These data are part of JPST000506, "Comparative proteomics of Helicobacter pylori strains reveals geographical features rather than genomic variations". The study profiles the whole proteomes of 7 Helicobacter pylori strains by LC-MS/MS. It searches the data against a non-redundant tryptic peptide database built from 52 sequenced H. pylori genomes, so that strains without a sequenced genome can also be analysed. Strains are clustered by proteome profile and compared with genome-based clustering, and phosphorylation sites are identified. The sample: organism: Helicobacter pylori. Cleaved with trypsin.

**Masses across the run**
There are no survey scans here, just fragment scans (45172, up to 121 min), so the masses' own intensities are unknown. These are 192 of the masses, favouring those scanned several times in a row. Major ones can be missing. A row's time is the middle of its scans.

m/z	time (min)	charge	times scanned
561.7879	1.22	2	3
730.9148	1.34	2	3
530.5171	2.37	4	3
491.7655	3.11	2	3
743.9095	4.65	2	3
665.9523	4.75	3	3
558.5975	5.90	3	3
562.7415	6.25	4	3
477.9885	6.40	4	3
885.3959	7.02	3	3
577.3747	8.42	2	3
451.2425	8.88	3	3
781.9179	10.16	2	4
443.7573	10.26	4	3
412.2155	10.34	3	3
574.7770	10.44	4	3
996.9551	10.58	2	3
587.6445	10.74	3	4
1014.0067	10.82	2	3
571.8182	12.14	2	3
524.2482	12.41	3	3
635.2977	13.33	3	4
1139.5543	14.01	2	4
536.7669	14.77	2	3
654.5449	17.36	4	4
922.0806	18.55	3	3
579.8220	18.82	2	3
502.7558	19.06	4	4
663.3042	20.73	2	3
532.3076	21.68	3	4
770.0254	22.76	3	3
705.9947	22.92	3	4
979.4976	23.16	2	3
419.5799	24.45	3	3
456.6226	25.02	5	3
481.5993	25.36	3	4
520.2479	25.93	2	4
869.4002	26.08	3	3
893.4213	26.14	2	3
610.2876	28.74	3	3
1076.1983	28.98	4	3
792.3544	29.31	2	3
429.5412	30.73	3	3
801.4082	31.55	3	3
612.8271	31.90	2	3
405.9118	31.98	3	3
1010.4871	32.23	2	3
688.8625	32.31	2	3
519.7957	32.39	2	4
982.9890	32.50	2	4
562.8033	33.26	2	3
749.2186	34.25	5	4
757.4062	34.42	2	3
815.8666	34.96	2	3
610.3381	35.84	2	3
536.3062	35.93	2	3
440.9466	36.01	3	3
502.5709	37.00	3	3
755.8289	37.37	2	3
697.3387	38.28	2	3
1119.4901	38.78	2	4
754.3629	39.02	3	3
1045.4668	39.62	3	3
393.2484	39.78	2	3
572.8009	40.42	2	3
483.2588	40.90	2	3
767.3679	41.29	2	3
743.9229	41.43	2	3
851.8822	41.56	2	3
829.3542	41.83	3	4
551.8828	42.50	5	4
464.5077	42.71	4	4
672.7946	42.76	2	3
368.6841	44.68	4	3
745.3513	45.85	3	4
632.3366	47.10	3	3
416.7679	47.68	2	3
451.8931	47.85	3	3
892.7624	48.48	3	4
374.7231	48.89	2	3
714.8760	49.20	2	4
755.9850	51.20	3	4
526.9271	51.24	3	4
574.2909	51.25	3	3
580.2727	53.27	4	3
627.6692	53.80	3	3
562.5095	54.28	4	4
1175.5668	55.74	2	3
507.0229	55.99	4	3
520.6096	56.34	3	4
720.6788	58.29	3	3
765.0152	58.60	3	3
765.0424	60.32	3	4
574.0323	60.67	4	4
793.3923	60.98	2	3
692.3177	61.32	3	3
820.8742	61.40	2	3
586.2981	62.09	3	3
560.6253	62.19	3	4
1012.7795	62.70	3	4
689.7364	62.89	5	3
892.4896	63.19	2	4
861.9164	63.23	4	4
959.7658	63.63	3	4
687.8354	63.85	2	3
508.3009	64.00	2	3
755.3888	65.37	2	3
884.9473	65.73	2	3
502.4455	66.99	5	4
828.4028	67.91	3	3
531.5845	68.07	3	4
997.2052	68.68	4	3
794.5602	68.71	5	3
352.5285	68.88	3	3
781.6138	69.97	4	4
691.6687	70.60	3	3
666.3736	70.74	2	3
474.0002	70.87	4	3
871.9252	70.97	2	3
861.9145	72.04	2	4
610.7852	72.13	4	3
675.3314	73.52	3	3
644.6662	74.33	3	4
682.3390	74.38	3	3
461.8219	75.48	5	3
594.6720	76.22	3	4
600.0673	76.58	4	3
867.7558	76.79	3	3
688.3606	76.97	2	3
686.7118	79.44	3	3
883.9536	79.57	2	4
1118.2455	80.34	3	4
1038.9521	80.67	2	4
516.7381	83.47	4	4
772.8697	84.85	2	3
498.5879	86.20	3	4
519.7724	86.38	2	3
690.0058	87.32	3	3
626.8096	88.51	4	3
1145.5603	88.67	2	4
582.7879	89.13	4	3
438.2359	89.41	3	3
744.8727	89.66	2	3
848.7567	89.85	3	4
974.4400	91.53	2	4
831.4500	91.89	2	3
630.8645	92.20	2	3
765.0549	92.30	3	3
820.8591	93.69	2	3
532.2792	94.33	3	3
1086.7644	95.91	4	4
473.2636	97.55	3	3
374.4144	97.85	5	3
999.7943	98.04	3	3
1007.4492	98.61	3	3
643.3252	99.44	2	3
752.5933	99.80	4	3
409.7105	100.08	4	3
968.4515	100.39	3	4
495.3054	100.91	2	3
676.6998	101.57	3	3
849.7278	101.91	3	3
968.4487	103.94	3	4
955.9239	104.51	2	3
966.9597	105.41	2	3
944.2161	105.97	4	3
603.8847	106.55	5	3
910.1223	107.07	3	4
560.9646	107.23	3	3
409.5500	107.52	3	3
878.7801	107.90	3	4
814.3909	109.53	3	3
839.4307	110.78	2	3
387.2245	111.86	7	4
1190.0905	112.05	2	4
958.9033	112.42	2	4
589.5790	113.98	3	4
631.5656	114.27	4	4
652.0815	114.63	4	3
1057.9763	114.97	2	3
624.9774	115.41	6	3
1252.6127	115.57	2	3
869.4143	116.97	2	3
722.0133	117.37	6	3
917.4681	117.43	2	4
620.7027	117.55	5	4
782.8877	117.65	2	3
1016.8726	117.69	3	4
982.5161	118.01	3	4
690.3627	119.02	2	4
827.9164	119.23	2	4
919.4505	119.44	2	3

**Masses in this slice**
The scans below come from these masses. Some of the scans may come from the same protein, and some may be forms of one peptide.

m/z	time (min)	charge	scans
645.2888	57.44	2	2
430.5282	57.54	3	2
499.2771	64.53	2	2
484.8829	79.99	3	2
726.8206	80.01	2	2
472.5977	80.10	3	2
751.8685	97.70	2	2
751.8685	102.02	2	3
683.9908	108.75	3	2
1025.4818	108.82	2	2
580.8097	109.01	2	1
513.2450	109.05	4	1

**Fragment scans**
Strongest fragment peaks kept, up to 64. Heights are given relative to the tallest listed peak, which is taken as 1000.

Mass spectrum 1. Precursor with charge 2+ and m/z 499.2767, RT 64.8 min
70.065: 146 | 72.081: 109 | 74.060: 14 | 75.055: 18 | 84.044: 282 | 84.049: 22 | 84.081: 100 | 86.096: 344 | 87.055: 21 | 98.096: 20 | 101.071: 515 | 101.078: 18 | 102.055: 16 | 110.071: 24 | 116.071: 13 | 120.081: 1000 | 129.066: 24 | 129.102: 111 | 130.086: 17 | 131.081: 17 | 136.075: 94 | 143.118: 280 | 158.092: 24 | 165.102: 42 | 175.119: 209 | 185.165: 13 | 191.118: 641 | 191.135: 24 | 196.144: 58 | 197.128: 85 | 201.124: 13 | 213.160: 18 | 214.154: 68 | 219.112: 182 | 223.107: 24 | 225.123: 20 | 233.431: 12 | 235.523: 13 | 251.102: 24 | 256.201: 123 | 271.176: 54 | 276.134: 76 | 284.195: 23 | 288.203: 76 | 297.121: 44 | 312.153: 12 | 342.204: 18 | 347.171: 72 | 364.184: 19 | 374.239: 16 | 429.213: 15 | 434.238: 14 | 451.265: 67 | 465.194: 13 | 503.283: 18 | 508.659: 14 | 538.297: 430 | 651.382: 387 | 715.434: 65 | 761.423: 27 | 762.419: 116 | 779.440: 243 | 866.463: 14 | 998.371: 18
Hits:
- AFQISYLR	near certain, 99%
Protein: Outer membrane protein (HG562_07295, A0AAE7TRU8)
What each peak is:
70.065: 146 = unassigned | 72.081: 109 = unassigned | 74.060: 14 = unassigned | 75.055: 18 = unassigned | 84.044: 282 = imm Q-NH3 | 84.049: 22 = unassigned | 84.081: 100 = unassigned | 86.096: 344 = imm L/I | 87.055: 21 = unassigned | 98.096: 20 = unassigned | 101.071: 515 = imm Q | 101.078: 18 = unassigned | 102.055: 16 = unassigned | 110.071: 24 = unassigned | 116.071: 13 = unassigned | 120.081: 1000 = imm F | 129.066: 24 = unassigned | 129.102: 111 = unassigned | 130.086: 17 = unassigned | 131.081: 17 = unassigned | 136.075: 94 = imm Y | 143.118: 280 = unassigned | 158.092: 24 = y1-NH3 | 165.102: 42 = unassigned | 175.119: 209 = y1 | 185.165: 13 = unassigned | 191.118: 641 = a2 | 191.135: 24 = unassigned | 196.144: 58 = unassigned | 197.128: 85 = unassigned | 201.124: 13 = IS internal | 213.160: 18 = unassigned | 214.154: 68 = unassigned | 219.112: 182 = b2 | 223.107: 24 = SY-CO internal | 225.123: 20 = unassigned | 233.431: 12 = unassigned | 235.523: 13 = unassigned | 251.102: 24 = SY internal | 256.201: 123 = unassigned | 271.176: 54 = y2-NH3 | 276.134: 76 = FQ internal | 284.195: 23 = unassigned | 288.203: 76 = y2 | 297.121: 44 = unassigned | 312.153: 12 = unassigned | 342.204: 18 = unassigned | 347.171: 72 = b3 | 364.184: 19 = ISY internal | 374.239: 16 = unassigned | 429.213: 15 = unassigned | 434.238: 14 = y3-NH3 | 451.265: 67 = y3 | 465.194: 13 = unassigned | 503.283: 18 = unassigned | 508.659: 14 = unassigned | 538.297: 430 = y4 | 651.382: 387 = y5 | 715.434: 65 = unassigned | 761.423: 27 = y6-H2O | 762.419: 116 = y6-NH3 | 779.440: 243 = y6 | 866.463: 14 = unassigned | 998.371: 18 = unassigned

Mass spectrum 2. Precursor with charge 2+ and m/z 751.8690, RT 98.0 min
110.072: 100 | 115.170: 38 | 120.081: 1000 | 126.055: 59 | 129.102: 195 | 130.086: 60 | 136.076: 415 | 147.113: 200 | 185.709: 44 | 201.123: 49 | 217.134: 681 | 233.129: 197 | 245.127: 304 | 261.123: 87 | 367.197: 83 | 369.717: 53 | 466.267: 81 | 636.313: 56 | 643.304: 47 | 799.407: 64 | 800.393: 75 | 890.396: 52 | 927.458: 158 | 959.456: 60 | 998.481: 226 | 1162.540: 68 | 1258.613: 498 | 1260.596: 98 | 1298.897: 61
Hits:
- FPPYAGAGFEVGYK	near certain, 99%
Protein: Outer membrane protein (HG562_07295, A0AAE7TRU8)
What each peak is:
110.072: 100 = unassigned | 115.170: 38 = unassigned | 120.081: 1000 = imm F | 126.055: 59 = unassigned | 129.102: 195 = y1-H2O | 130.086: 60 = y1-NH3 | 136.076: 415 = imm Y | 147.113: 200 = y1 | 185.709: 44 = unassigned | 201.123: 49 = unassigned | 217.134: 681 = a2 | 233.129: 197 = PY-CO internal | 245.127: 304 = b2 | 261.123: 87 = PY internal | 367.197: 83 = y3 | 369.717: 53 = unassigned | 466.267: 81 = y4 | 636.313: 56 = unassigned | 643.304: 47 = unassigned | 799.407: 64 = y7 | 800.393: 75 = unassigned | 890.396: 52 = unassigned | 927.458: 158 = y9 | 959.456: 60 = unassigned | 998.481: 226 = y10 | 1162.540: 68 = unassigned | 1258.613: 498 = y12 | 1260.596: 98 = unassigned | 1298.897: 61 = unassigned

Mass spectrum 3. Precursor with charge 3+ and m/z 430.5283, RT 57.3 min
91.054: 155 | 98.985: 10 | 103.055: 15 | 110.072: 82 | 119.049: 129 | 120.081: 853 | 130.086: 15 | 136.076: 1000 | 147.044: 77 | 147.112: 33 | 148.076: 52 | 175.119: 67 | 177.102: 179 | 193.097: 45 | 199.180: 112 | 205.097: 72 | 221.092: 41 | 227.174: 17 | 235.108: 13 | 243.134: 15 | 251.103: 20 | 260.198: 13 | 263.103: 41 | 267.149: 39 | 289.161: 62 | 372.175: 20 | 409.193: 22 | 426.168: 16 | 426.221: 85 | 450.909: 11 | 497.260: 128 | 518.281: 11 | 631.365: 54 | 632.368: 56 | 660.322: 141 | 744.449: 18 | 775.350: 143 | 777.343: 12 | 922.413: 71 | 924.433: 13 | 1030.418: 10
Hits:
- YGFFDYAHNR	near certain, 99%
Protein: Outer membrane protein (HG562_07295, A0AAE7TRU8)
What each peak is:
91.054: 155 = unassigned | 98.985: 10 = unassigned | 103.055: 15 = unassigned | 110.072: 82 = imm H | 119.049: 129 = unassigned | 120.081: 853 = imm F | 130.086: 15 = unassigned | 136.076: 1000 = imm Y | 147.044: 77 = unassigned | 147.112: 33 = unassigned | 148.076: 52 = unassigned | 175.119: 67 = y1 | 177.102: 179 = unassigned | 193.097: 45 = a2 | 199.180: 112 = unassigned | 205.097: 72 = y3-NH3++ | 221.092: 41 = b2 | 227.174: 17 = unassigned | 235.108: 13 = YA internal | 243.134: 15 = unassigned | 251.103: 20 = unassigned | 260.198: 13 = unassigned | 263.103: 41 = FD internal | 267.149: 39 = unassigned | 289.161: 62 = y2 | 372.175: 20 = unassigned | 409.193: 22 = y3-NH3 | 426.168: 16 = FDY internal | 426.221: 85 = y3 | 450.909: 11 = unassigned | 497.260: 128 = y4 | 518.281: 11 = unassigned | 631.365: 54 = unassigned | 632.368: 56 = unassigned | 660.322: 141 = y5 | 744.449: 18 = unassigned | 775.350: 143 = y6 | 777.343: 12 = unassigned | 922.413: 71 = y7 | 924.433: 13 = unassigned | 1030.418: 10 = unassigned

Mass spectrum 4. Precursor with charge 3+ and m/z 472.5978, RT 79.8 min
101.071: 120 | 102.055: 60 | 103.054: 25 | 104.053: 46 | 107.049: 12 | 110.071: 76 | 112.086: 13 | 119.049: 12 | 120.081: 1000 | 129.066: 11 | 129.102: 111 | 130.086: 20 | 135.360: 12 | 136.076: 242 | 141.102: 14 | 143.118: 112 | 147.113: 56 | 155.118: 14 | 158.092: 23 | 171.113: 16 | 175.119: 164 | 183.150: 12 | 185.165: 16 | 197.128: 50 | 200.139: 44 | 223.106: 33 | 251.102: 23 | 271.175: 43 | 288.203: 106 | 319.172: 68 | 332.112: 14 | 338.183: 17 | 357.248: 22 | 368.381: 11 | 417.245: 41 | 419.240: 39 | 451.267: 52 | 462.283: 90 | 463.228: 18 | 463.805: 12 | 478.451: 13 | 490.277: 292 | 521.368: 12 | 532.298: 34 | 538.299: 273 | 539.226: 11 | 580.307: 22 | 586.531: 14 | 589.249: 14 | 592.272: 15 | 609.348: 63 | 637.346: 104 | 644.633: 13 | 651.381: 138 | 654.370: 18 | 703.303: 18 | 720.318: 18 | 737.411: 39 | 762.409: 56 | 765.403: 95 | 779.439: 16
Against scan 1, this peptide measures about 418.23 Da heavier. Shared peaks include scan 1's y1, y2, y3, y4, y5 and y6. Moved by the same mass: scan 1's b2 to 637.35 (b5 here), b3 to 765.40 (b6 here).
Hits:
- RVYAFQISYLR	near certain, 99%
Protein: Outer membrane protein (HG562_07295, A0AAE7TRU8)
What each peak is:
101.071: 120 = imm Q | 102.055: 60 = unassigned | 103.054: 25 = unassigned | 104.053: 46 = unassigned | 107.049: 12 = unassigned | 110.071: 76 = unassigned | 112.086: 13 = imm R-NH3 | 119.049: 12 = unassigned | 120.081: 1000 = b2-NH3++ | 129.066: 11 = unassigned | 129.102: 111 = unassigned | 130.086: 20 = unassigned | 135.360: 12 = unassigned | 136.076: 242 = imm Y | 141.102: 14 = unassigned | 143.118: 112 = unassigned | 147.113: 56 = unassigned | 155.118: 14 = unassigned | 158.092: 23 = y1-NH3 | 171.113: 16 = unassigned | 175.119: 164 = y1 | 183.150: 12 = unassigned | 185.165: 16 = unassigned | 197.128: 50 = unassigned | 200.139: 44 = unassigned | 223.106: 33 = SY-CO internal | 251.102: 23 = SY internal | 271.175: 43 = y2-NH3 | 288.203: 106 = y2 | 319.172: 68 = unassigned | 332.112: 14 = unassigned | 338.183: 17 = unassigned | 357.248: 22 = unassigned | 368.381: 11 = unassigned | 417.245: 41 = unassigned | 419.240: 39 = b3 | 451.267: 52 = y3 | 462.283: 90 = a4 | 463.228: 18 = unassigned | 463.805: 12 = unassigned | 478.451: 13 = unassigned | 490.277: 292 = b4 | 521.368: 12 = unassigned | 532.298: 34 = unassigned | 538.299: 273 = y4 | 539.226: 11 = unassigned | 580.307: 22 = unassigned | 586.531: 14 = unassigned | 589.249: 14 = unassigned | 592.272: 15 = unassigned | 609.348: 63 = a5 | 637.346: 104 = b5 | 644.633: 13 = unassigned | 651.381: 138 = y5 | 654.370: 18 = unassigned | 703.303: 18 = unassigned | 720.318: 18 = unassigned | 737.411: 39 = a6 | 762.409: 56 = y6-NH3 | 765.403: 95 = b6 | 779.439: 16 = y6

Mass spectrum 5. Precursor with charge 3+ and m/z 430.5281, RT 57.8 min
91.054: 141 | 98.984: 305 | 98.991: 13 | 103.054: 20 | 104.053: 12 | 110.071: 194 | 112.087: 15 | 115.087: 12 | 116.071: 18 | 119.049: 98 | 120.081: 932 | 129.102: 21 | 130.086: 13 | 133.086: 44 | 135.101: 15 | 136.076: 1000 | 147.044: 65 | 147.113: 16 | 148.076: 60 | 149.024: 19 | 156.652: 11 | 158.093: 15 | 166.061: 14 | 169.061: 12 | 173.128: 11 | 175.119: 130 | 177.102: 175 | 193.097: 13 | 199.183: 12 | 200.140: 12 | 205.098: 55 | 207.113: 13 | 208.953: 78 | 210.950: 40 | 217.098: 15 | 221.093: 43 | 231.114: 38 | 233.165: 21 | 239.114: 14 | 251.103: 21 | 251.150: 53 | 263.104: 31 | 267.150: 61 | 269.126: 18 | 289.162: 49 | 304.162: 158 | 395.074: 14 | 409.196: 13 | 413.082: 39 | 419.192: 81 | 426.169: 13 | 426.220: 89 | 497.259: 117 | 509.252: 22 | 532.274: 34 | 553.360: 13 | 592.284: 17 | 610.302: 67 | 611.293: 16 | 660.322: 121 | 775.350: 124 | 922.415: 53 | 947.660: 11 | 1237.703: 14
The same precursor as scan 3. Shared peaks include scan 3's b2, y1, y2, y3, y4, y5, y6 and y7.
Hits:
- YGFFDYAHNR	near certain, 99%
Protein: Outer membrane protein (HG562_07295, A0AAE7TRU8)
What each peak is:
91.054: 141 = unassigned | 98.984: 305 = unassigned | 98.991: 13 = unassigned | 103.054: 20 = unassigned | 104.053: 12 = unassigned | 110.071: 194 = imm H | 112.087: 15 = imm R-NH3 | 115.087: 12 = unassigned | 116.071: 18 = unassigned | 119.049: 98 = unassigned | 120.081: 932 = imm F | 129.102: 21 = unassigned | 130.086: 13 = unassigned | 133.086: 44 = unassigned | 135.101: 15 = unassigned | 136.076: 1000 = imm Y | 147.044: 65 = unassigned | 147.113: 16 = unassigned | 148.076: 60 = unassigned | 149.024: 19 = unassigned | 156.652: 11 = unassigned | 158.093: 15 = y1-NH3 | 166.061: 14 = unassigned | 169.061: 12 = unassigned | 173.128: 11 = unassigned | 175.119: 130 = y1 | 177.102: 175 = GF-CO internal | 193.097: 13 = a2 | 199.183: 12 = unassigned | 200.140: 12 = unassigned | 205.098: 55 = GF internal | 207.113: 13 = unassigned | 208.953: 78 = unassigned | 210.950: 40 = unassigned | 217.098: 15 = unassigned | 221.093: 43 = b2 | 231.114: 38 = unassigned | 233.165: 21 = unassigned | 239.114: 14 = unassigned | 251.103: 21 = unassigned | 251.150: 53 = unassigned | 263.104: 31 = FD internal | 267.150: 61 = unassigned | 269.126: 18 = unassigned | 289.162: 49 = y2 | 304.162: 158 = unassigned | 395.074: 14 = unassigned | 409.196: 13 = y3-NH3 | 413.082: 39 = unassigned | 419.192: 81 = unassigned | 426.169: 13 = FDY internal | 426.220: 89 = y3 | 497.259: 117 = y4 | 509.252: 22 = unassigned | 532.274: 34 = unassigned | 553.360: 13 = unassigned | 592.284: 17 = unassigned | 610.302: 67 = unassigned | 611.293: 16 = unassigned | 660.322: 121 = y5 | 775.350: 124 = y6 | 922.415: 53 = y7 | 947.660: 11 = unassigned | 1237.703: 14 = unassigned

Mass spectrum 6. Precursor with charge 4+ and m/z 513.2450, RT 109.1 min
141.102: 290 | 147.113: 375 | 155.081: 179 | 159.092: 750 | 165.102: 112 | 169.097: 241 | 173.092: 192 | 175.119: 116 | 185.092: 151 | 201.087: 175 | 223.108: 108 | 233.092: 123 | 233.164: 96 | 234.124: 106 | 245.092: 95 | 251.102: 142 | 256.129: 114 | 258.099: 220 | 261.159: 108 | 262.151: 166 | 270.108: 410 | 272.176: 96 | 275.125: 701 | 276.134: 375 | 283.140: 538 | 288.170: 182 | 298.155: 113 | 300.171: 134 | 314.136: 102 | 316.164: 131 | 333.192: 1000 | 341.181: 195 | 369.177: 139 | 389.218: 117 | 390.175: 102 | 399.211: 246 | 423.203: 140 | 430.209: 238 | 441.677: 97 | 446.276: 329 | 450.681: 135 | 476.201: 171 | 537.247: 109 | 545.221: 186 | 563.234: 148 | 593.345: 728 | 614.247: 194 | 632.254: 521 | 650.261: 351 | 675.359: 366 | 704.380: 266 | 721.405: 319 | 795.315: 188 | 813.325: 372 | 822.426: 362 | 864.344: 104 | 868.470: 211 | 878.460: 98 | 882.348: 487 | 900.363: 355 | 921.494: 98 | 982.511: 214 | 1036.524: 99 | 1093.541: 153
Hits:
- HHSNSSYSPANFQFLWK	near certain, 99%
Protein: Outer membrane protein (HG562_07295, A0AAE7TRU8)
What each peak is:
141.102: 290 = PA-CO internal | 147.113: 375 = y1 | 155.081: 179 = unassigned | 159.092: 750 = imm W | 165.102: 112 = unassigned | 169.097: 241 = PA internal | 173.092: 192 = unassigned | 175.119: 116 = unassigned | 185.092: 151 = SP internal | 201.087: 175 = unassigned | 223.108: 108 = SY-CO internal | 233.092: 123 = SY-H2O internal | 233.164: 96 = FL-CO internal | 234.124: 106 = unassigned | 245.092: 95 = unassigned | 251.102: 142 = SY internal | 256.129: 114 = SPA internal | 258.099: 220 = unassigned | 261.159: 108 = FL internal | 262.151: 166 = unassigned | 270.108: 410 = unassigned | 272.176: 96 = LW-CO internal | 275.125: 701 = b2 | 276.134: 375 = FQ internal | 283.140: 538 = PAN internal | 288.170: 182 = unassigned | 298.155: 113 = unassigned | 300.171: 134 = LW internal | 314.136: 102 = unassigned | 316.164: 131 = y2-NH3 | 333.192: 1000 = y2 | 341.181: 195 = unassigned | 369.177: 139 = unassigned | 389.218: 117 = QFL internal | 390.175: 102 = NFQ internal | 399.211: 246 = unassigned | 423.203: 140 = FQF internal | 430.209: 238 = PANF internal | 441.677: 97 = b8-H2O++ | 446.276: 329 = y3 | 450.681: 135 = b8++ | 476.201: 171 = b4 | 537.247: 109 = NFQF internal | 545.221: 186 = b5-H2O | 563.234: 148 = b5 | 593.345: 728 = y4 | 614.247: 194 = unassigned | 632.254: 521 = b6-H2O | 650.261: 351 = b6 | 675.359: 366 = unassigned | 704.380: 266 = y5-NH3 | 721.405: 319 = y5 | 795.315: 188 = b7-H2O | 813.325: 372 = b7 | 822.426: 362 = unassigned | 864.344: 104 = unassigned | 868.470: 211 = y6 | 878.460: 98 = unassigned | 882.348: 487 = b8-H2O | 900.363: 355 = b8 | 921.494: 98 = unassigned | 982.511: 214 = y7 | 1036.524: 99 = y8-NH3 | 1093.541: 153 = unassigned

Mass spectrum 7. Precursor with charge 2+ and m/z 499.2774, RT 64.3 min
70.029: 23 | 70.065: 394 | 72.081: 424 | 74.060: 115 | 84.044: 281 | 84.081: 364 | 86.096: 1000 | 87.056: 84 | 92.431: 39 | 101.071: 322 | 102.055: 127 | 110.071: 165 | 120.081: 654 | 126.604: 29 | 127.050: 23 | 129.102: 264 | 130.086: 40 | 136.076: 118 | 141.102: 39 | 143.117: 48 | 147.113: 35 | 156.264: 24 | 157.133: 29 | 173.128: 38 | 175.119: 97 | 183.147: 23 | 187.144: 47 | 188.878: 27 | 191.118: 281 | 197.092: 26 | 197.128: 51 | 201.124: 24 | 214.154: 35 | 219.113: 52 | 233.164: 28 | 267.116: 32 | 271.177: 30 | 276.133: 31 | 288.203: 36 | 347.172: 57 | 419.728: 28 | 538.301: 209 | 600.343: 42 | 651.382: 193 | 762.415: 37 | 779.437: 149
Same precursor as scan 1. Recurring here: that scan's b2, b3, y1, y2, y4, y5 and y6.
Hits:
- AFQISYLR	near certain, 98%
Protein: Outer membrane protein (HG562_07295, A0AAE7TRU8)
What each peak is:
70.029: 23 = unassigned | 70.065: 394 = unassigned | 72.081: 424 = unassigned | 74.060: 115 = unassigned | 84.044: 281 = imm Q-NH3 | 84.081: 364 = unassigned | 86.096: 1000 = imm L/I | 87.056: 84 = unassigned | 92.431: 39 = unassigned | 101.071: 322 = imm Q | 102.055: 127 = unassigned | 110.071: 165 = unassigned | 120.081: 654 = imm F | 126.604: 29 = unassigned | 127.050: 23 = unassigned | 129.102: 264 = unassigned | 130.086: 40 = unassigned | 136.076: 118 = imm Y | 141.102: 39 = unassigned | 143.117: 48 = unassigned | 147.113: 35 = unassigned | 156.264: 24 = unassigned | 157.133: 29 = unassigned | 173.128: 38 = IS-CO internal | 175.119: 97 = y1 | 183.147: 23 = unassigned | 187.144: 47 = unassigned | 188.878: 27 = unassigned | 191.118: 281 = a2 | 197.092: 26 = unassigned | 197.128: 51 = unassigned | 201.124: 24 = IS internal | 214.154: 35 = unassigned | 219.113: 52 = b2 | 233.164: 28 = unassigned | 267.116: 32 = unassigned | 271.177: 30 = y2-NH3 | 276.133: 31 = FQ internal | 288.203: 36 = y2 | 347.172: 57 = b3 | 419.728: 28 = unassigned | 538.301: 209 = y4 | 600.343: 42 = unassigned | 651.382: 193 = y5 | 762.415: 37 = y6-NH3 | 779.437: 149 = y6

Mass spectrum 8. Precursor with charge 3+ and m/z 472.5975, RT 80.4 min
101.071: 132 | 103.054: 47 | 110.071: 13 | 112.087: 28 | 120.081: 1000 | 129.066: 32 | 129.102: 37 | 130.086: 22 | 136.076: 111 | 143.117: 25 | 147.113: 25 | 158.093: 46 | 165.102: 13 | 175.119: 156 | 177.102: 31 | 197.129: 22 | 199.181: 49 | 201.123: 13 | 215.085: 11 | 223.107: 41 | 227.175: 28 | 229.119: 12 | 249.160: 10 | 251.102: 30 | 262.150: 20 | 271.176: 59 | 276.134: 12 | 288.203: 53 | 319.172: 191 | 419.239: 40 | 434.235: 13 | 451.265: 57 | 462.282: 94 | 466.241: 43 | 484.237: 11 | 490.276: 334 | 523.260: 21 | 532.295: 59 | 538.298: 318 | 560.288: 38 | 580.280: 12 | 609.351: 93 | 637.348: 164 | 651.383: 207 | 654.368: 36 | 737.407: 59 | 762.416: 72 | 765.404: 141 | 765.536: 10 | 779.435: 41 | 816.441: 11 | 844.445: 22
The same precursor as scan 4. The peaks in common include that scan's b5, b6, y1, y2, y3, y4, y5 and y6.
Hits:
- RVYAFQISYLR	near certain, 99%
Protein: Outer membrane protein (HG562_07295, A0AAE7TRU8)
What each peak is:
101.071: 132 = imm Q | 103.054: 47 = unassigned | 110.071: 13 = unassigned | 112.087: 28 = imm R-NH3 | 120.081: 1000 = b2-NH3++ | 129.066: 32 = unassigned | 129.102: 37 = unassigned | 130.086: 22 = unassigned | 136.076: 111 = imm Y | 143.117: 25 = unassigned | 147.113: 25 = unassigned | 158.093: 46 = y1-NH3 | 165.102: 13 = unassigned | 175.119: 156 = y1 | 177.102: 31 = unassigned | 197.129: 22 = unassigned | 199.181: 49 = unassigned | 201.123: 13 = IS internal | 215.085: 11 = unassigned | 223.107: 41 = SY-CO internal | 227.175: 28 = unassigned | 229.119: 12 = unassigned | 249.160: 10 = unassigned | 251.102: 30 = SY internal | 262.150: 20 = unassigned | 271.176: 59 = y2-NH3 | 276.134: 12 = FQ internal | 288.203: 53 = y2 | 319.172: 191 = b5++ | 419.239: 40 = b3 | 434.235: 13 = y3-NH3 | 451.265: 57 = y3 | 462.282: 94 = a4 | 466.241: 43 = unassigned | 484.237: 11 = unassigned | 490.276: 334 = b4 | 523.260: 21 = unassigned | 532.295: 59 = unassigned | 538.298: 318 = y4 | 560.288: 38 = unassigned | 580.280: 12 = unassigned | 609.351: 93 = a5 | 637.348: 164 = b5 | 651.383: 207 = y5 | 654.368: 36 = unassigned | 737.407: 59 = a6 | 762.416: 72 = y6-NH3 | 765.404: 141 = b6 | 765.536: 10 = unassigned | 779.435: 41 = y6 | 816.441: 11 = unassigned | 844.445: 22 = unassigned

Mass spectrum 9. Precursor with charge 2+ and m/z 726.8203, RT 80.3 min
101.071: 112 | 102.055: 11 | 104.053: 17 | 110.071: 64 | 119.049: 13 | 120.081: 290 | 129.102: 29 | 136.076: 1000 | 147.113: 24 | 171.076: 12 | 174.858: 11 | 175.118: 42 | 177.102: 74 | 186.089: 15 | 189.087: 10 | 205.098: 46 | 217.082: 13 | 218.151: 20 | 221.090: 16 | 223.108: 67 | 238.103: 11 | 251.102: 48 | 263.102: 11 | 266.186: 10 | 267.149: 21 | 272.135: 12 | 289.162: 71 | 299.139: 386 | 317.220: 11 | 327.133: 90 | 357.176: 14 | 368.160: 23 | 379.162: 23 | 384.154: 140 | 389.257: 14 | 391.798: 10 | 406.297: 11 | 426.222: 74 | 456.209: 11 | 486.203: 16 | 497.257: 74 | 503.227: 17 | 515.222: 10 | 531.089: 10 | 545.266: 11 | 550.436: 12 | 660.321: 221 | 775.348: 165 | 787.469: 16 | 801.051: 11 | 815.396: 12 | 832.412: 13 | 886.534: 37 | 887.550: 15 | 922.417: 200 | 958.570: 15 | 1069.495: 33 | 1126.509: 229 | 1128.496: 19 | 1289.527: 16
Against scan 3, the neutral mass is about 163.06 Da heavier. The peaks in common include scan 3's y1, y2, y3, y4, y5, y6 and y7. Moved by the same mass: scan 3's b2 to 384.15 (b3 here).
Hits:
- YYGFFDYAHNR	near certain, 99%
Protein: Outer membrane protein (HG562_07295, A0AAE7TRU8)
What each peak is:
101.071: 112 = unassigned | 102.055: 11 = unassigned | 104.053: 17 = unassigned | 110.071: 64 = imm H | 119.049: 13 = unassigned | 120.081: 290 = imm F | 129.102: 29 = unassigned | 136.076: 1000 = imm Y | 147.113: 24 = unassigned | 171.076: 12 = unassigned | 174.858: 11 = unassigned | 175.118: 42 = y1 | 177.102: 74 = GF-CO internal | 186.089: 15 = unassigned | 189.087: 10 = unassigned | 205.098: 46 = GF internal | 217.082: 13 = unassigned | 218.151: 20 = unassigned | 221.090: 16 = YG internal | 223.108: 67 = unassigned | 238.103: 11 = unassigned | 251.102: 48 = unassigned | 263.102: 11 = FD internal | 266.186: 10 = unassigned | 267.149: 21 = unassigned | 272.135: 12 = y2-NH3 | 289.162: 71 = y2 | 299.139: 386 = a2 | 317.220: 11 = unassigned | 327.133: 90 = b2 | 357.176: 14 = unassigned | 368.160: 23 = YGF internal | 379.162: 23 = unassigned | 384.154: 140 = b3 | 389.257: 14 = unassigned | 391.798: 10 = unassigned | 406.297: 11 = unassigned | 426.222: 74 = y3 | 456.209: 11 = unassigned | 486.203: 16 = unassigned | 497.257: 74 = y4 | 503.227: 17 = unassigned | 515.222: 10 = unassigned | 531.089: 10 = unassigned | 545.266: 11 = unassigned | 550.436: 12 = unassigned | 660.321: 221 = y5 | 775.348: 165 = y6 | 787.469: 16 = unassigned | 801.051: 11 = unassigned | 815.396: 12 = unassigned | 832.412: 13 = unassigned | 886.534: 37 = unassigned | 887.550: 15 = unassigned | 922.417: 200 = y7 | 958.570: 15 = unassigned | 1069.495: 33 = y8 | 1126.509: 229 = y9 | 1128.496: 19 = unassigned | 1289.527: 16 = unassigned

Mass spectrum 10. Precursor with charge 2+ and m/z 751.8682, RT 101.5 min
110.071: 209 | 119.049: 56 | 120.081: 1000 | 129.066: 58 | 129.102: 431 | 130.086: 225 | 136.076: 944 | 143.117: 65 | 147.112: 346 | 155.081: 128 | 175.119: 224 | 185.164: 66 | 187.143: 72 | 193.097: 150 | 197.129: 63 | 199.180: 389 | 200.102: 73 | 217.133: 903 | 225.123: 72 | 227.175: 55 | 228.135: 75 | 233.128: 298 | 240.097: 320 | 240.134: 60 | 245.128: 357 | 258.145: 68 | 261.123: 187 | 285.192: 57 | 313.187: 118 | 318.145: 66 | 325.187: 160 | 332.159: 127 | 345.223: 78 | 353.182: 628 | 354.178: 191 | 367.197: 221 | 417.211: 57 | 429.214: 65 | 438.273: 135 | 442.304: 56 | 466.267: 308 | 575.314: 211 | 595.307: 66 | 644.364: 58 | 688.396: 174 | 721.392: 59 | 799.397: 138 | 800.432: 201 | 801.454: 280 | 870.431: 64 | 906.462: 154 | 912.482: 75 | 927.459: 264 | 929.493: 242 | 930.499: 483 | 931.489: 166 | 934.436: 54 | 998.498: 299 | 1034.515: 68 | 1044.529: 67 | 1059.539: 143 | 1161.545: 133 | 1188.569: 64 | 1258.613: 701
The same precursor as scan 2, but 4 min later. Shared peaks include scan 2's b2, y1, y3, y4, y7, y9, y10 and y12.
Hits:
- FPPYAGAGFEVGYK	near certain, 99%
Protein: Outer membrane protein (HG562_07295, A0AAE7TRU8)
What each peak is:
110.071: 209 = unassigned | 119.049: 56 = unassigned | 120.081: 1000 = imm F | 129.066: 58 = AG internal | 129.102: 431 = y1-H2O | 130.086: 225 = y1-NH3 | 136.076: 944 = imm Y | 143.117: 65 = unassigned | 147.112: 346 = y1 | 155.081: 128 = unassigned | 175.119: 224 = unassigned | 185.164: 66 = unassigned | 187.143: 72 = unassigned | 193.097: 150 = unassigned | 197.129: 63 = unassigned | 199.180: 389 = unassigned | 200.102: 73 = AGA internal | 217.133: 903 = a2 | 225.123: 72 = unassigned | 227.175: 55 = unassigned | 228.135: 75 = unassigned | 233.128: 298 = PY-CO internal | 240.097: 320 = unassigned | 240.134: 60 = unassigned | 245.128: 357 = b2 | 258.145: 68 = unassigned | 261.123: 187 = PY internal | 285.192: 57 = unassigned | 313.187: 118 = unassigned | 318.145: 66 = unassigned | 325.187: 160 = unassigned | 332.159: 127 = PYA internal | 345.223: 78 = unassigned | 353.182: 628 = unassigned | 354.178: 191 = unassigned | 367.197: 221 = y3 | 417.211: 57 = unassigned | 429.214: 65 = PPYA internal | 438.273: 135 = unassigned | 442.304: 56 = unassigned | 466.267: 308 = y4 | 575.314: 211 = unassigned | 595.307: 66 = y5 | 644.364: 58 = unassigned | 688.396: 174 = unassigned | 721.392: 59 = unassigned | 799.397: 138 = y7 | 800.432: 201 = unassigned | 801.454: 280 = unassigned | 870.431: 64 = y8 | 906.462: 154 = unassigned | 912.482: 75 = unassigned | 927.459: 264 = y9 | 929.493: 242 = unassigned | 930.499: 483 = unassigned | 931.489: 166 = unassigned | 934.436: 54 = unassigned | 998.498: 299 = y10 | 1034.515: 68 = unassigned | 1044.529: 67 = unassigned | 1059.539: 143 = unassigned | 1161.545: 133 = y11 | 1188.569: 64 = unassigned | 1258.613: 701 = y12

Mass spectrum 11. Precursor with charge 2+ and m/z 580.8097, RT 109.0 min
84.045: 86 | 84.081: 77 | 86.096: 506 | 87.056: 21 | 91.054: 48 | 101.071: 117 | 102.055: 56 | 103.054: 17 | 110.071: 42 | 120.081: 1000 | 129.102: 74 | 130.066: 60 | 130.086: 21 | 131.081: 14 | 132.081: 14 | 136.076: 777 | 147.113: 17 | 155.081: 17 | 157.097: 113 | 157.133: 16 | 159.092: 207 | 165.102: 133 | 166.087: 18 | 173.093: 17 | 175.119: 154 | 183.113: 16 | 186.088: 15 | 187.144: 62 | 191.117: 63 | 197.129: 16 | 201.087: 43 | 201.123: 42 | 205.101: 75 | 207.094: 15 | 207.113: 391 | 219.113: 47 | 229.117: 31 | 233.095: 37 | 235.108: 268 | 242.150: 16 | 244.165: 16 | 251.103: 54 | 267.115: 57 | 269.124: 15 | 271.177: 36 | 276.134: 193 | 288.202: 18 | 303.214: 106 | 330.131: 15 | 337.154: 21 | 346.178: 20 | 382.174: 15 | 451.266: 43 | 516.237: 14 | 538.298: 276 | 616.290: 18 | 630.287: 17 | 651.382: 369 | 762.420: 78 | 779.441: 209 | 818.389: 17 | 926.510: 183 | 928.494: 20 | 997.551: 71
Compared with scan 7, the neutral mass is about 163.06 Da heavier. Shared peaks include scan 7's y1, y2, y4, y5 and y6. Moved by the same mass: scan 7's b2 to 382.17 (b3 here).
Hits:
- YAFQISYLR	near certain, 99%
Protein: Outer membrane protein (HG562_07295, A0AAE7TRU8)
What each peak is:
84.045: 86 = imm Q-NH3 | 84.081: 77 = unassigned | 86.096: 506 = imm L/I | 87.056: 21 = unassigned | 91.054: 48 = unassigned | 101.071: 117 = imm Q | 102.055: 56 = unassigned | 103.054: 17 = unassigned | 110.071: 42 = unassigned | 120.081: 1000 = imm F | 129.102: 74 = unassigned | 130.066: 60 = unassigned | 130.086: 21 = unassigned | 131.081: 14 = unassigned | 132.081: 14 = unassigned | 136.076: 777 = imm Y | 147.113: 17 = unassigned | 155.081: 17 = unassigned | 157.097: 113 = unassigned | 157.133: 16 = unassigned | 159.092: 207 = unassigned | 165.102: 133 = unassigned | 166.087: 18 = unassigned | 173.093: 17 = unassigned | 175.119: 154 = y1 | 183.113: 16 = IS-H2O internal | 186.088: 15 = unassigned | 187.144: 62 = unassigned | 191.117: 63 = AF-CO internal | 197.129: 16 = unassigned | 201.087: 43 = unassigned | 201.123: 42 = IS internal | 205.101: 75 = unassigned | 207.094: 15 = unassigned | 207.113: 391 = a2 | 219.113: 47 = AF internal | 229.117: 31 = unassigned | 233.095: 37 = unassigned | 235.108: 268 = b2 | 242.150: 16 = QI internal | 244.165: 16 = unassigned | 251.103: 54 = SY internal | 267.115: 57 = unassigned | 269.124: 15 = unassigned | 271.177: 36 = y2-NH3 | 276.134: 193 = FQ internal | 288.202: 18 = y2 | 303.214: 106 = unassigned | 330.131: 15 = unassigned | 337.154: 21 = unassigned | 346.178: 20 = unassigned | 382.174: 15 = b3 | 451.266: 43 = y3 | 516.237: 14 = unassigned | 538.298: 276 = y4 | 616.290: 18 = unassigned | 630.287: 17 = unassigned | 651.382: 369 = y5 | 762.420: 78 = y6-NH3 | 779.441: 209 = y6 | 818.389: 17 = unassigned | 926.510: 183 = y7 | 928.494: 20 = unassigned | 997.551: 71 = y8

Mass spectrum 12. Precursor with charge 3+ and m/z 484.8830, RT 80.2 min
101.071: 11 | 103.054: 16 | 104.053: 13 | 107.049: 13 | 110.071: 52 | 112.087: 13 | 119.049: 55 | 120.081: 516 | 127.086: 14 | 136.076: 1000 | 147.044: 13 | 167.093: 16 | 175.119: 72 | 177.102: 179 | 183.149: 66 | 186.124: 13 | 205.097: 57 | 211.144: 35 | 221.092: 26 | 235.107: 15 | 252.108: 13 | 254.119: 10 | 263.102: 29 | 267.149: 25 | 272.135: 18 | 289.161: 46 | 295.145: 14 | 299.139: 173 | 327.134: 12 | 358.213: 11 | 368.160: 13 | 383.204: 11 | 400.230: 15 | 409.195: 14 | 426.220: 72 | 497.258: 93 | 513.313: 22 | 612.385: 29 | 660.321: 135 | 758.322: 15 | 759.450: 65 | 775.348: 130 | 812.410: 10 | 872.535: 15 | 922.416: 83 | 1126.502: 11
Same neutral mass as scan 9, in a different charge state and at about the same time. Recurring here: that scan's y1, y2, y3, y4, y5, y6, y7 and y9.
Hits:
- YYGFFDYAHNR	near certain, 99%
Protein: Outer membrane protein (HG562_07295, A0AAE7TRU8)
What each peak is:
101.071: 11 = unassigned | 103.054: 16 = unassigned | 104.053: 13 = unassigned | 107.049: 13 = unassigned | 110.071: 52 = imm H | 112.087: 13 = imm R-NH3 | 119.049: 55 = unassigned | 120.081: 516 = imm F | 127.086: 14 = unassigned | 136.076: 1000 = imm Y | 147.044: 13 = unassigned | 167.093: 16 = unassigned | 175.119: 72 = y1 | 177.102: 179 = GF-CO internal | 183.149: 66 = unassigned | 186.124: 13 = unassigned | 205.097: 57 = GF internal | 211.144: 35 = unassigned | 221.092: 26 = YG internal | 235.107: 15 = YA internal | 252.108: 13 = HN internal | 254.119: 10 = unassigned | 263.102: 29 = FD internal | 267.149: 25 = FF-CO internal | 272.135: 18 = y2-NH3 | 289.161: 46 = y2 | 295.145: 14 = FF internal | 299.139: 173 = a2 | 327.134: 12 = b2 | 358.213: 11 = unassigned | 368.160: 13 = YGF internal | 383.204: 11 = unassigned | 400.230: 15 = unassigned | 409.195: 14 = y3-NH3 | 426.220: 72 = y3 | 497.258: 93 = y4 | 513.313: 22 = unassigned | 612.385: 29 = unassigned | 660.321: 135 = y5 | 758.322: 15 = y6-NH3 | 759.450: 65 = unassigned | 775.348: 130 = y6 | 812.410: 10 = unassigned | 872.535: 15 = unassigned | 922.416: 83 = y7 | 1126.502: 11 = y9

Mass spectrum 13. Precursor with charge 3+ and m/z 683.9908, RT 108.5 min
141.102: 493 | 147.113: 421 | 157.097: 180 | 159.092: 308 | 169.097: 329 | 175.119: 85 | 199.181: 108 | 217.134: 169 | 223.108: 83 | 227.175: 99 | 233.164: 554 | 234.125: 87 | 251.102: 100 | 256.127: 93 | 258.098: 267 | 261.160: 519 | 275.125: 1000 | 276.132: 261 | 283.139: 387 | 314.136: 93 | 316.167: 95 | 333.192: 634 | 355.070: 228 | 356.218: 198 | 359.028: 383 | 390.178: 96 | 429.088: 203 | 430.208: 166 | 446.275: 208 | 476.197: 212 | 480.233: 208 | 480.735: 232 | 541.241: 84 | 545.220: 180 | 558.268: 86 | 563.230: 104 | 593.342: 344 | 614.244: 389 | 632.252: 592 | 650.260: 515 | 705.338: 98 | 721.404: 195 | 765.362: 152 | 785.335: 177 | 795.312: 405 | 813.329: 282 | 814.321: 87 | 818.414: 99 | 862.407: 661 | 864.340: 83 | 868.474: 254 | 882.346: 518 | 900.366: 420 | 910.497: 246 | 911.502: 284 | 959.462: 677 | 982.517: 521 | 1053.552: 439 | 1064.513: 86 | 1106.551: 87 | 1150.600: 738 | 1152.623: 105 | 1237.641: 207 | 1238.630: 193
The same neutral mass as scan 6, in a different charge state. The peaks in common include that scan's b8, y1, y2, y3, y4, y5, y6 and y7.
Hits:
- HHSNSSYSPANFQFLWK	near certain, 99%
Protein: Outer membrane protein (HG562_07295, A0AAE7TRU8)
What each peak is:
141.102: 493 = PA-CO internal | 147.113: 421 = y1 | 157.097: 180 = unassigned | 159.092: 308 = imm W | 169.097: 329 = PA internal | 175.119: 85 = unassigned | 199.181: 108 = unassigned | 217.134: 169 = unassigned | 223.108: 83 = SY-CO internal | 227.175: 99 = unassigned | 233.164: 554 = FL-CO internal | 234.125: 87 = unassigned | 251.102: 100 = SY internal | 256.127: 93 = SPA internal | 258.098: 267 = unassigned | 261.160: 519 = FL internal | 275.125: 1000 = b2 | 276.132: 261 = FQ internal | 283.139: 387 = PAN internal | 314.136: 93 = unassigned | 316.167: 95 = y2-NH3 | 333.192: 634 = y2 | 355.070: 228 = unassigned | 356.218: 198 = unassigned | 359.028: 383 = unassigned | 390.178: 96 = NFQ internal | 429.088: 203 = unassigned | 430.208: 166 = PANF internal | 446.275: 208 = y3 | 476.197: 212 = b4 | 480.233: 208 = unassigned | 480.735: 232 = unassigned | 541.241: 84 = unassigned | 545.220: 180 = b5-H2O | 558.268: 86 = PANFQ internal | 563.230: 104 = b5 | 593.342: 344 = y4 | 614.244: 389 = unassigned | 632.252: 592 = b6-H2O | 650.260: 515 = b6 | 705.338: 98 = PANFQF internal | 721.404: 195 = y5 | 765.362: 152 = unassigned | 785.335: 177 = a7 | 795.312: 405 = b7-H2O | 813.329: 282 = b7 | 814.321: 87 = unassigned | 818.414: 99 = unassigned | 862.407: 661 = unassigned | 864.340: 83 = unassigned | 868.474: 254 = y6 | 882.346: 518 = b8-H2O | 900.366: 420 = b8 | 910.497: 246 = unassigned | 911.502: 284 = unassigned | 959.462: 677 = unassigned | 982.517: 521 = y7 | 1053.552: 439 = y8 | 1064.513: 86 = unassigned | 1106.551: 87 = unassigned | 1150.600: 738 = y9 | 1152.623: 105 = unassigned | 1237.641: 207 = y10 | 1238.630: 193 = unassigned

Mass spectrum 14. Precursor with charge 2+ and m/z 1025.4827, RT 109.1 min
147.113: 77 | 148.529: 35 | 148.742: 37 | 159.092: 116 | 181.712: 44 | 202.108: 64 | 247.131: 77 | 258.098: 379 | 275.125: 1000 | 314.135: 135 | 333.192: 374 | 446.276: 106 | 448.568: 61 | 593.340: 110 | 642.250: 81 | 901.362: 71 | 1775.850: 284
The same neutral mass as scan 6, in a different charge state and at about the same time. Shared peaks include that scan's b2, y1, y2, y3 and y4.
Hits:
- HHSNSSYSPANFQFLWK	very likely, 90%
Protein: Outer membrane protein (HG562_07295, A0AAE7TRU8)
What each peak is:
147.113: 77 = y1 | 148.529: 35 = unassigned | 148.742: 37 = unassigned | 159.092: 116 = imm W | 181.712: 44 = unassigned | 202.108: 64 = unassigned | 247.131: 77 = a2 | 258.098: 379 = unassigned | 275.125: 1000 = b2 | 314.135: 135 = unassigned | 333.192: 374 = y2 | 446.276: 106 = y3 | 448.568: 61 = unassigned | 593.340: 110 = y4 | 642.250: 81 = unassigned | 901.362: 71 = unassigned | 1775.850: 284 = y15

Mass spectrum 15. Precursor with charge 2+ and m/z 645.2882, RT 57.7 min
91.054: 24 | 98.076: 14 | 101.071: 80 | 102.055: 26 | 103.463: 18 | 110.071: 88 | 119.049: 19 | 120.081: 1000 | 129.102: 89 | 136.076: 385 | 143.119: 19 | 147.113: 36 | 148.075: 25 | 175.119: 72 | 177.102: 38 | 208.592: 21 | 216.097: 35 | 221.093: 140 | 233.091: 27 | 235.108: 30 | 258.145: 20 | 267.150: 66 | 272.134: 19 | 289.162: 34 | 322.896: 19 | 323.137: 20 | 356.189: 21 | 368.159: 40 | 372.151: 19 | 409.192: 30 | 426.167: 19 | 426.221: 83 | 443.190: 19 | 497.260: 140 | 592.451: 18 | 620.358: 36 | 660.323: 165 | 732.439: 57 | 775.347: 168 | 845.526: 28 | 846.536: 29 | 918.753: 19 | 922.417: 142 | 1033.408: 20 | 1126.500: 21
Same neutral mass as scan 5, in a different charge state and at about the same time. The peaks in common include scan 5's b2, y1, y2, y3, y4, y5, y6 and y7.
Hits:
- YGFFDYAHNR	near certain, 99%
Protein: Outer membrane protein (HG562_07295, A0AAE7TRU8)
What each peak is:
91.054: 24 = unassigned | 98.076: 14 = unassigned | 101.071: 80 = unassigned | 102.055: 26 = unassigned | 103.463: 18 = unassigned | 110.071: 88 = imm H | 119.049: 19 = unassigned | 120.081: 1000 = imm F | 129.102: 89 = unassigned | 136.076: 385 = imm Y | 143.119: 19 = unassigned | 147.113: 36 = unassigned | 148.075: 25 = unassigned | 175.119: 72 = y1 | 177.102: 38 = unassigned | 208.592: 21 = unassigned | 216.097: 35 = unassigned | 221.093: 140 = b2 | 233.091: 27 = unassigned | 235.108: 30 = YA internal | 258.145: 20 = unassigned | 267.150: 66 = unassigned | 272.134: 19 = y2-NH3 | 289.162: 34 = y2 | 322.896: 19 = unassigned | 323.137: 20 = unassigned | 356.189: 21 = unassigned | 368.159: 40 = b3 | 372.151: 19 = unassigned | 409.192: 30 = y3-NH3 | 426.167: 19 = FDY internal | 426.221: 83 = y3 | 443.190: 19 = unassigned | 497.260: 140 = y4 | 592.451: 18 = unassigned | 620.358: 36 = unassigned | 660.323: 165 = y5 | 732.439: 57 = unassigned | 775.347: 168 = y6 | 845.526: 28 = unassigned | 846.536: 29 = unassigned | 918.753: 19 = unassigned | 922.417: 142 = y7 | 1033.408: 20 = unassigned | 1126.500: 21 = y9

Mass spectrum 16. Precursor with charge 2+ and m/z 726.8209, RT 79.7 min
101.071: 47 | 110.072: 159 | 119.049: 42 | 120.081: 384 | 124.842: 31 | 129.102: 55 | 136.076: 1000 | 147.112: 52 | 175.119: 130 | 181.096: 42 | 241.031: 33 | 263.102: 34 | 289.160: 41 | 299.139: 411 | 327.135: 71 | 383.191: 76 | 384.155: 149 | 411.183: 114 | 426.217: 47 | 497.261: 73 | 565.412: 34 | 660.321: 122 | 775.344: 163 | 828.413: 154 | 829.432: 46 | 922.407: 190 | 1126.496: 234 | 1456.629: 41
The same neutral mass as scan 12, in a different charge state and at about the same time. Shared peaks include that scan's y1, y2, y3, y4, y5, y6, y7 and y9.
Hits:
- YYGFFDYAHNR	near certain, 99%
Protein: Outer membrane protein (HG562_07295, A0AAE7TRU8)
What each peak is:
101.071: 47 = unassigned | 110.072: 159 = imm H | 119.049: 42 = unassigned | 120.081: 384 = imm F | 124.842: 31 = unassigned | 129.102: 55 = unassigned | 136.076: 1000 = imm Y | 147.112: 52 = unassigned | 175.119: 130 = y1 | 181.096: 42 = unassigned | 241.031: 33 = unassigned | 263.102: 34 = FD internal | 289.160: 41 = y2 | 299.139: 411 = a2 | 327.135: 71 = b2 | 383.191: 76 = unassigned | 384.155: 149 = b3 | 411.183: 114 = unassigned | 426.217: 47 = y3 | 497.261: 73 = y4 | 565.412: 34 = unassigned | 660.321: 122 = y5 | 775.344: 163 = y6 | 828.413: 154 = unassigned | 829.432: 46 = unassigned | 922.407: 190 = y7 | 1126.496: 234 = y9 | 1456.629: 41 = unassigned

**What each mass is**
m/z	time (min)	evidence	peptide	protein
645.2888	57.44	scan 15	YGFFDYAHNR	Outer membrane protein (A0AAE7TRU8)
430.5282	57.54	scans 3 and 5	YGFFDYAHNR	Outer membrane protein (A0AAE7TRU8)
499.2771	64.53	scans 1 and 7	AFQISYLR	Outer membrane protein (A0AAE7TRU8)
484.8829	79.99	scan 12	YYGFFDYAHNR	Outer membrane protein (A0AAE7TRU8)
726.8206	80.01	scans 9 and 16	YYGFFDYAHNR	Outer membrane protein (A0AAE7TRU8)
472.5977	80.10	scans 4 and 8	RVYAFQISYLR	Outer membrane protein (A0AAE7TRU8)
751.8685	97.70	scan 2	FPPYAGAGFEVGYK	Outer membrane protein (A0AAE7TRU8)
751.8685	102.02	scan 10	FPPYAGAGFEVGYK	Outer membrane protein (A0AAE7TRU8)
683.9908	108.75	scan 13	HHSNSSYSPANFQFLWK	Outer membrane protein (A0AAE7TRU8)
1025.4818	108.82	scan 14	HHSNSSYSPANFQFLWK	Outer membrane protein (A0AAE7TRU8)
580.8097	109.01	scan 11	YAFQISYLR	Outer membrane protein (A0AAE7TRU8)
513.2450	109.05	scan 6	HHSNSSYSPANFQFLWK	Outer membrane protein (A0AAE7TRU8)

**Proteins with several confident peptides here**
- Scans 1, 2, 3, 4, 5, 6, 7, 8, 9, 10, 11, 12, 13, 14, 15 and 16: 7 peptides of Outer membrane protein (HG562_07295, A0AAE7TRU8). These scans cover residues 52-65, 78-88, 177-193 and 236-246 of its 248 residues.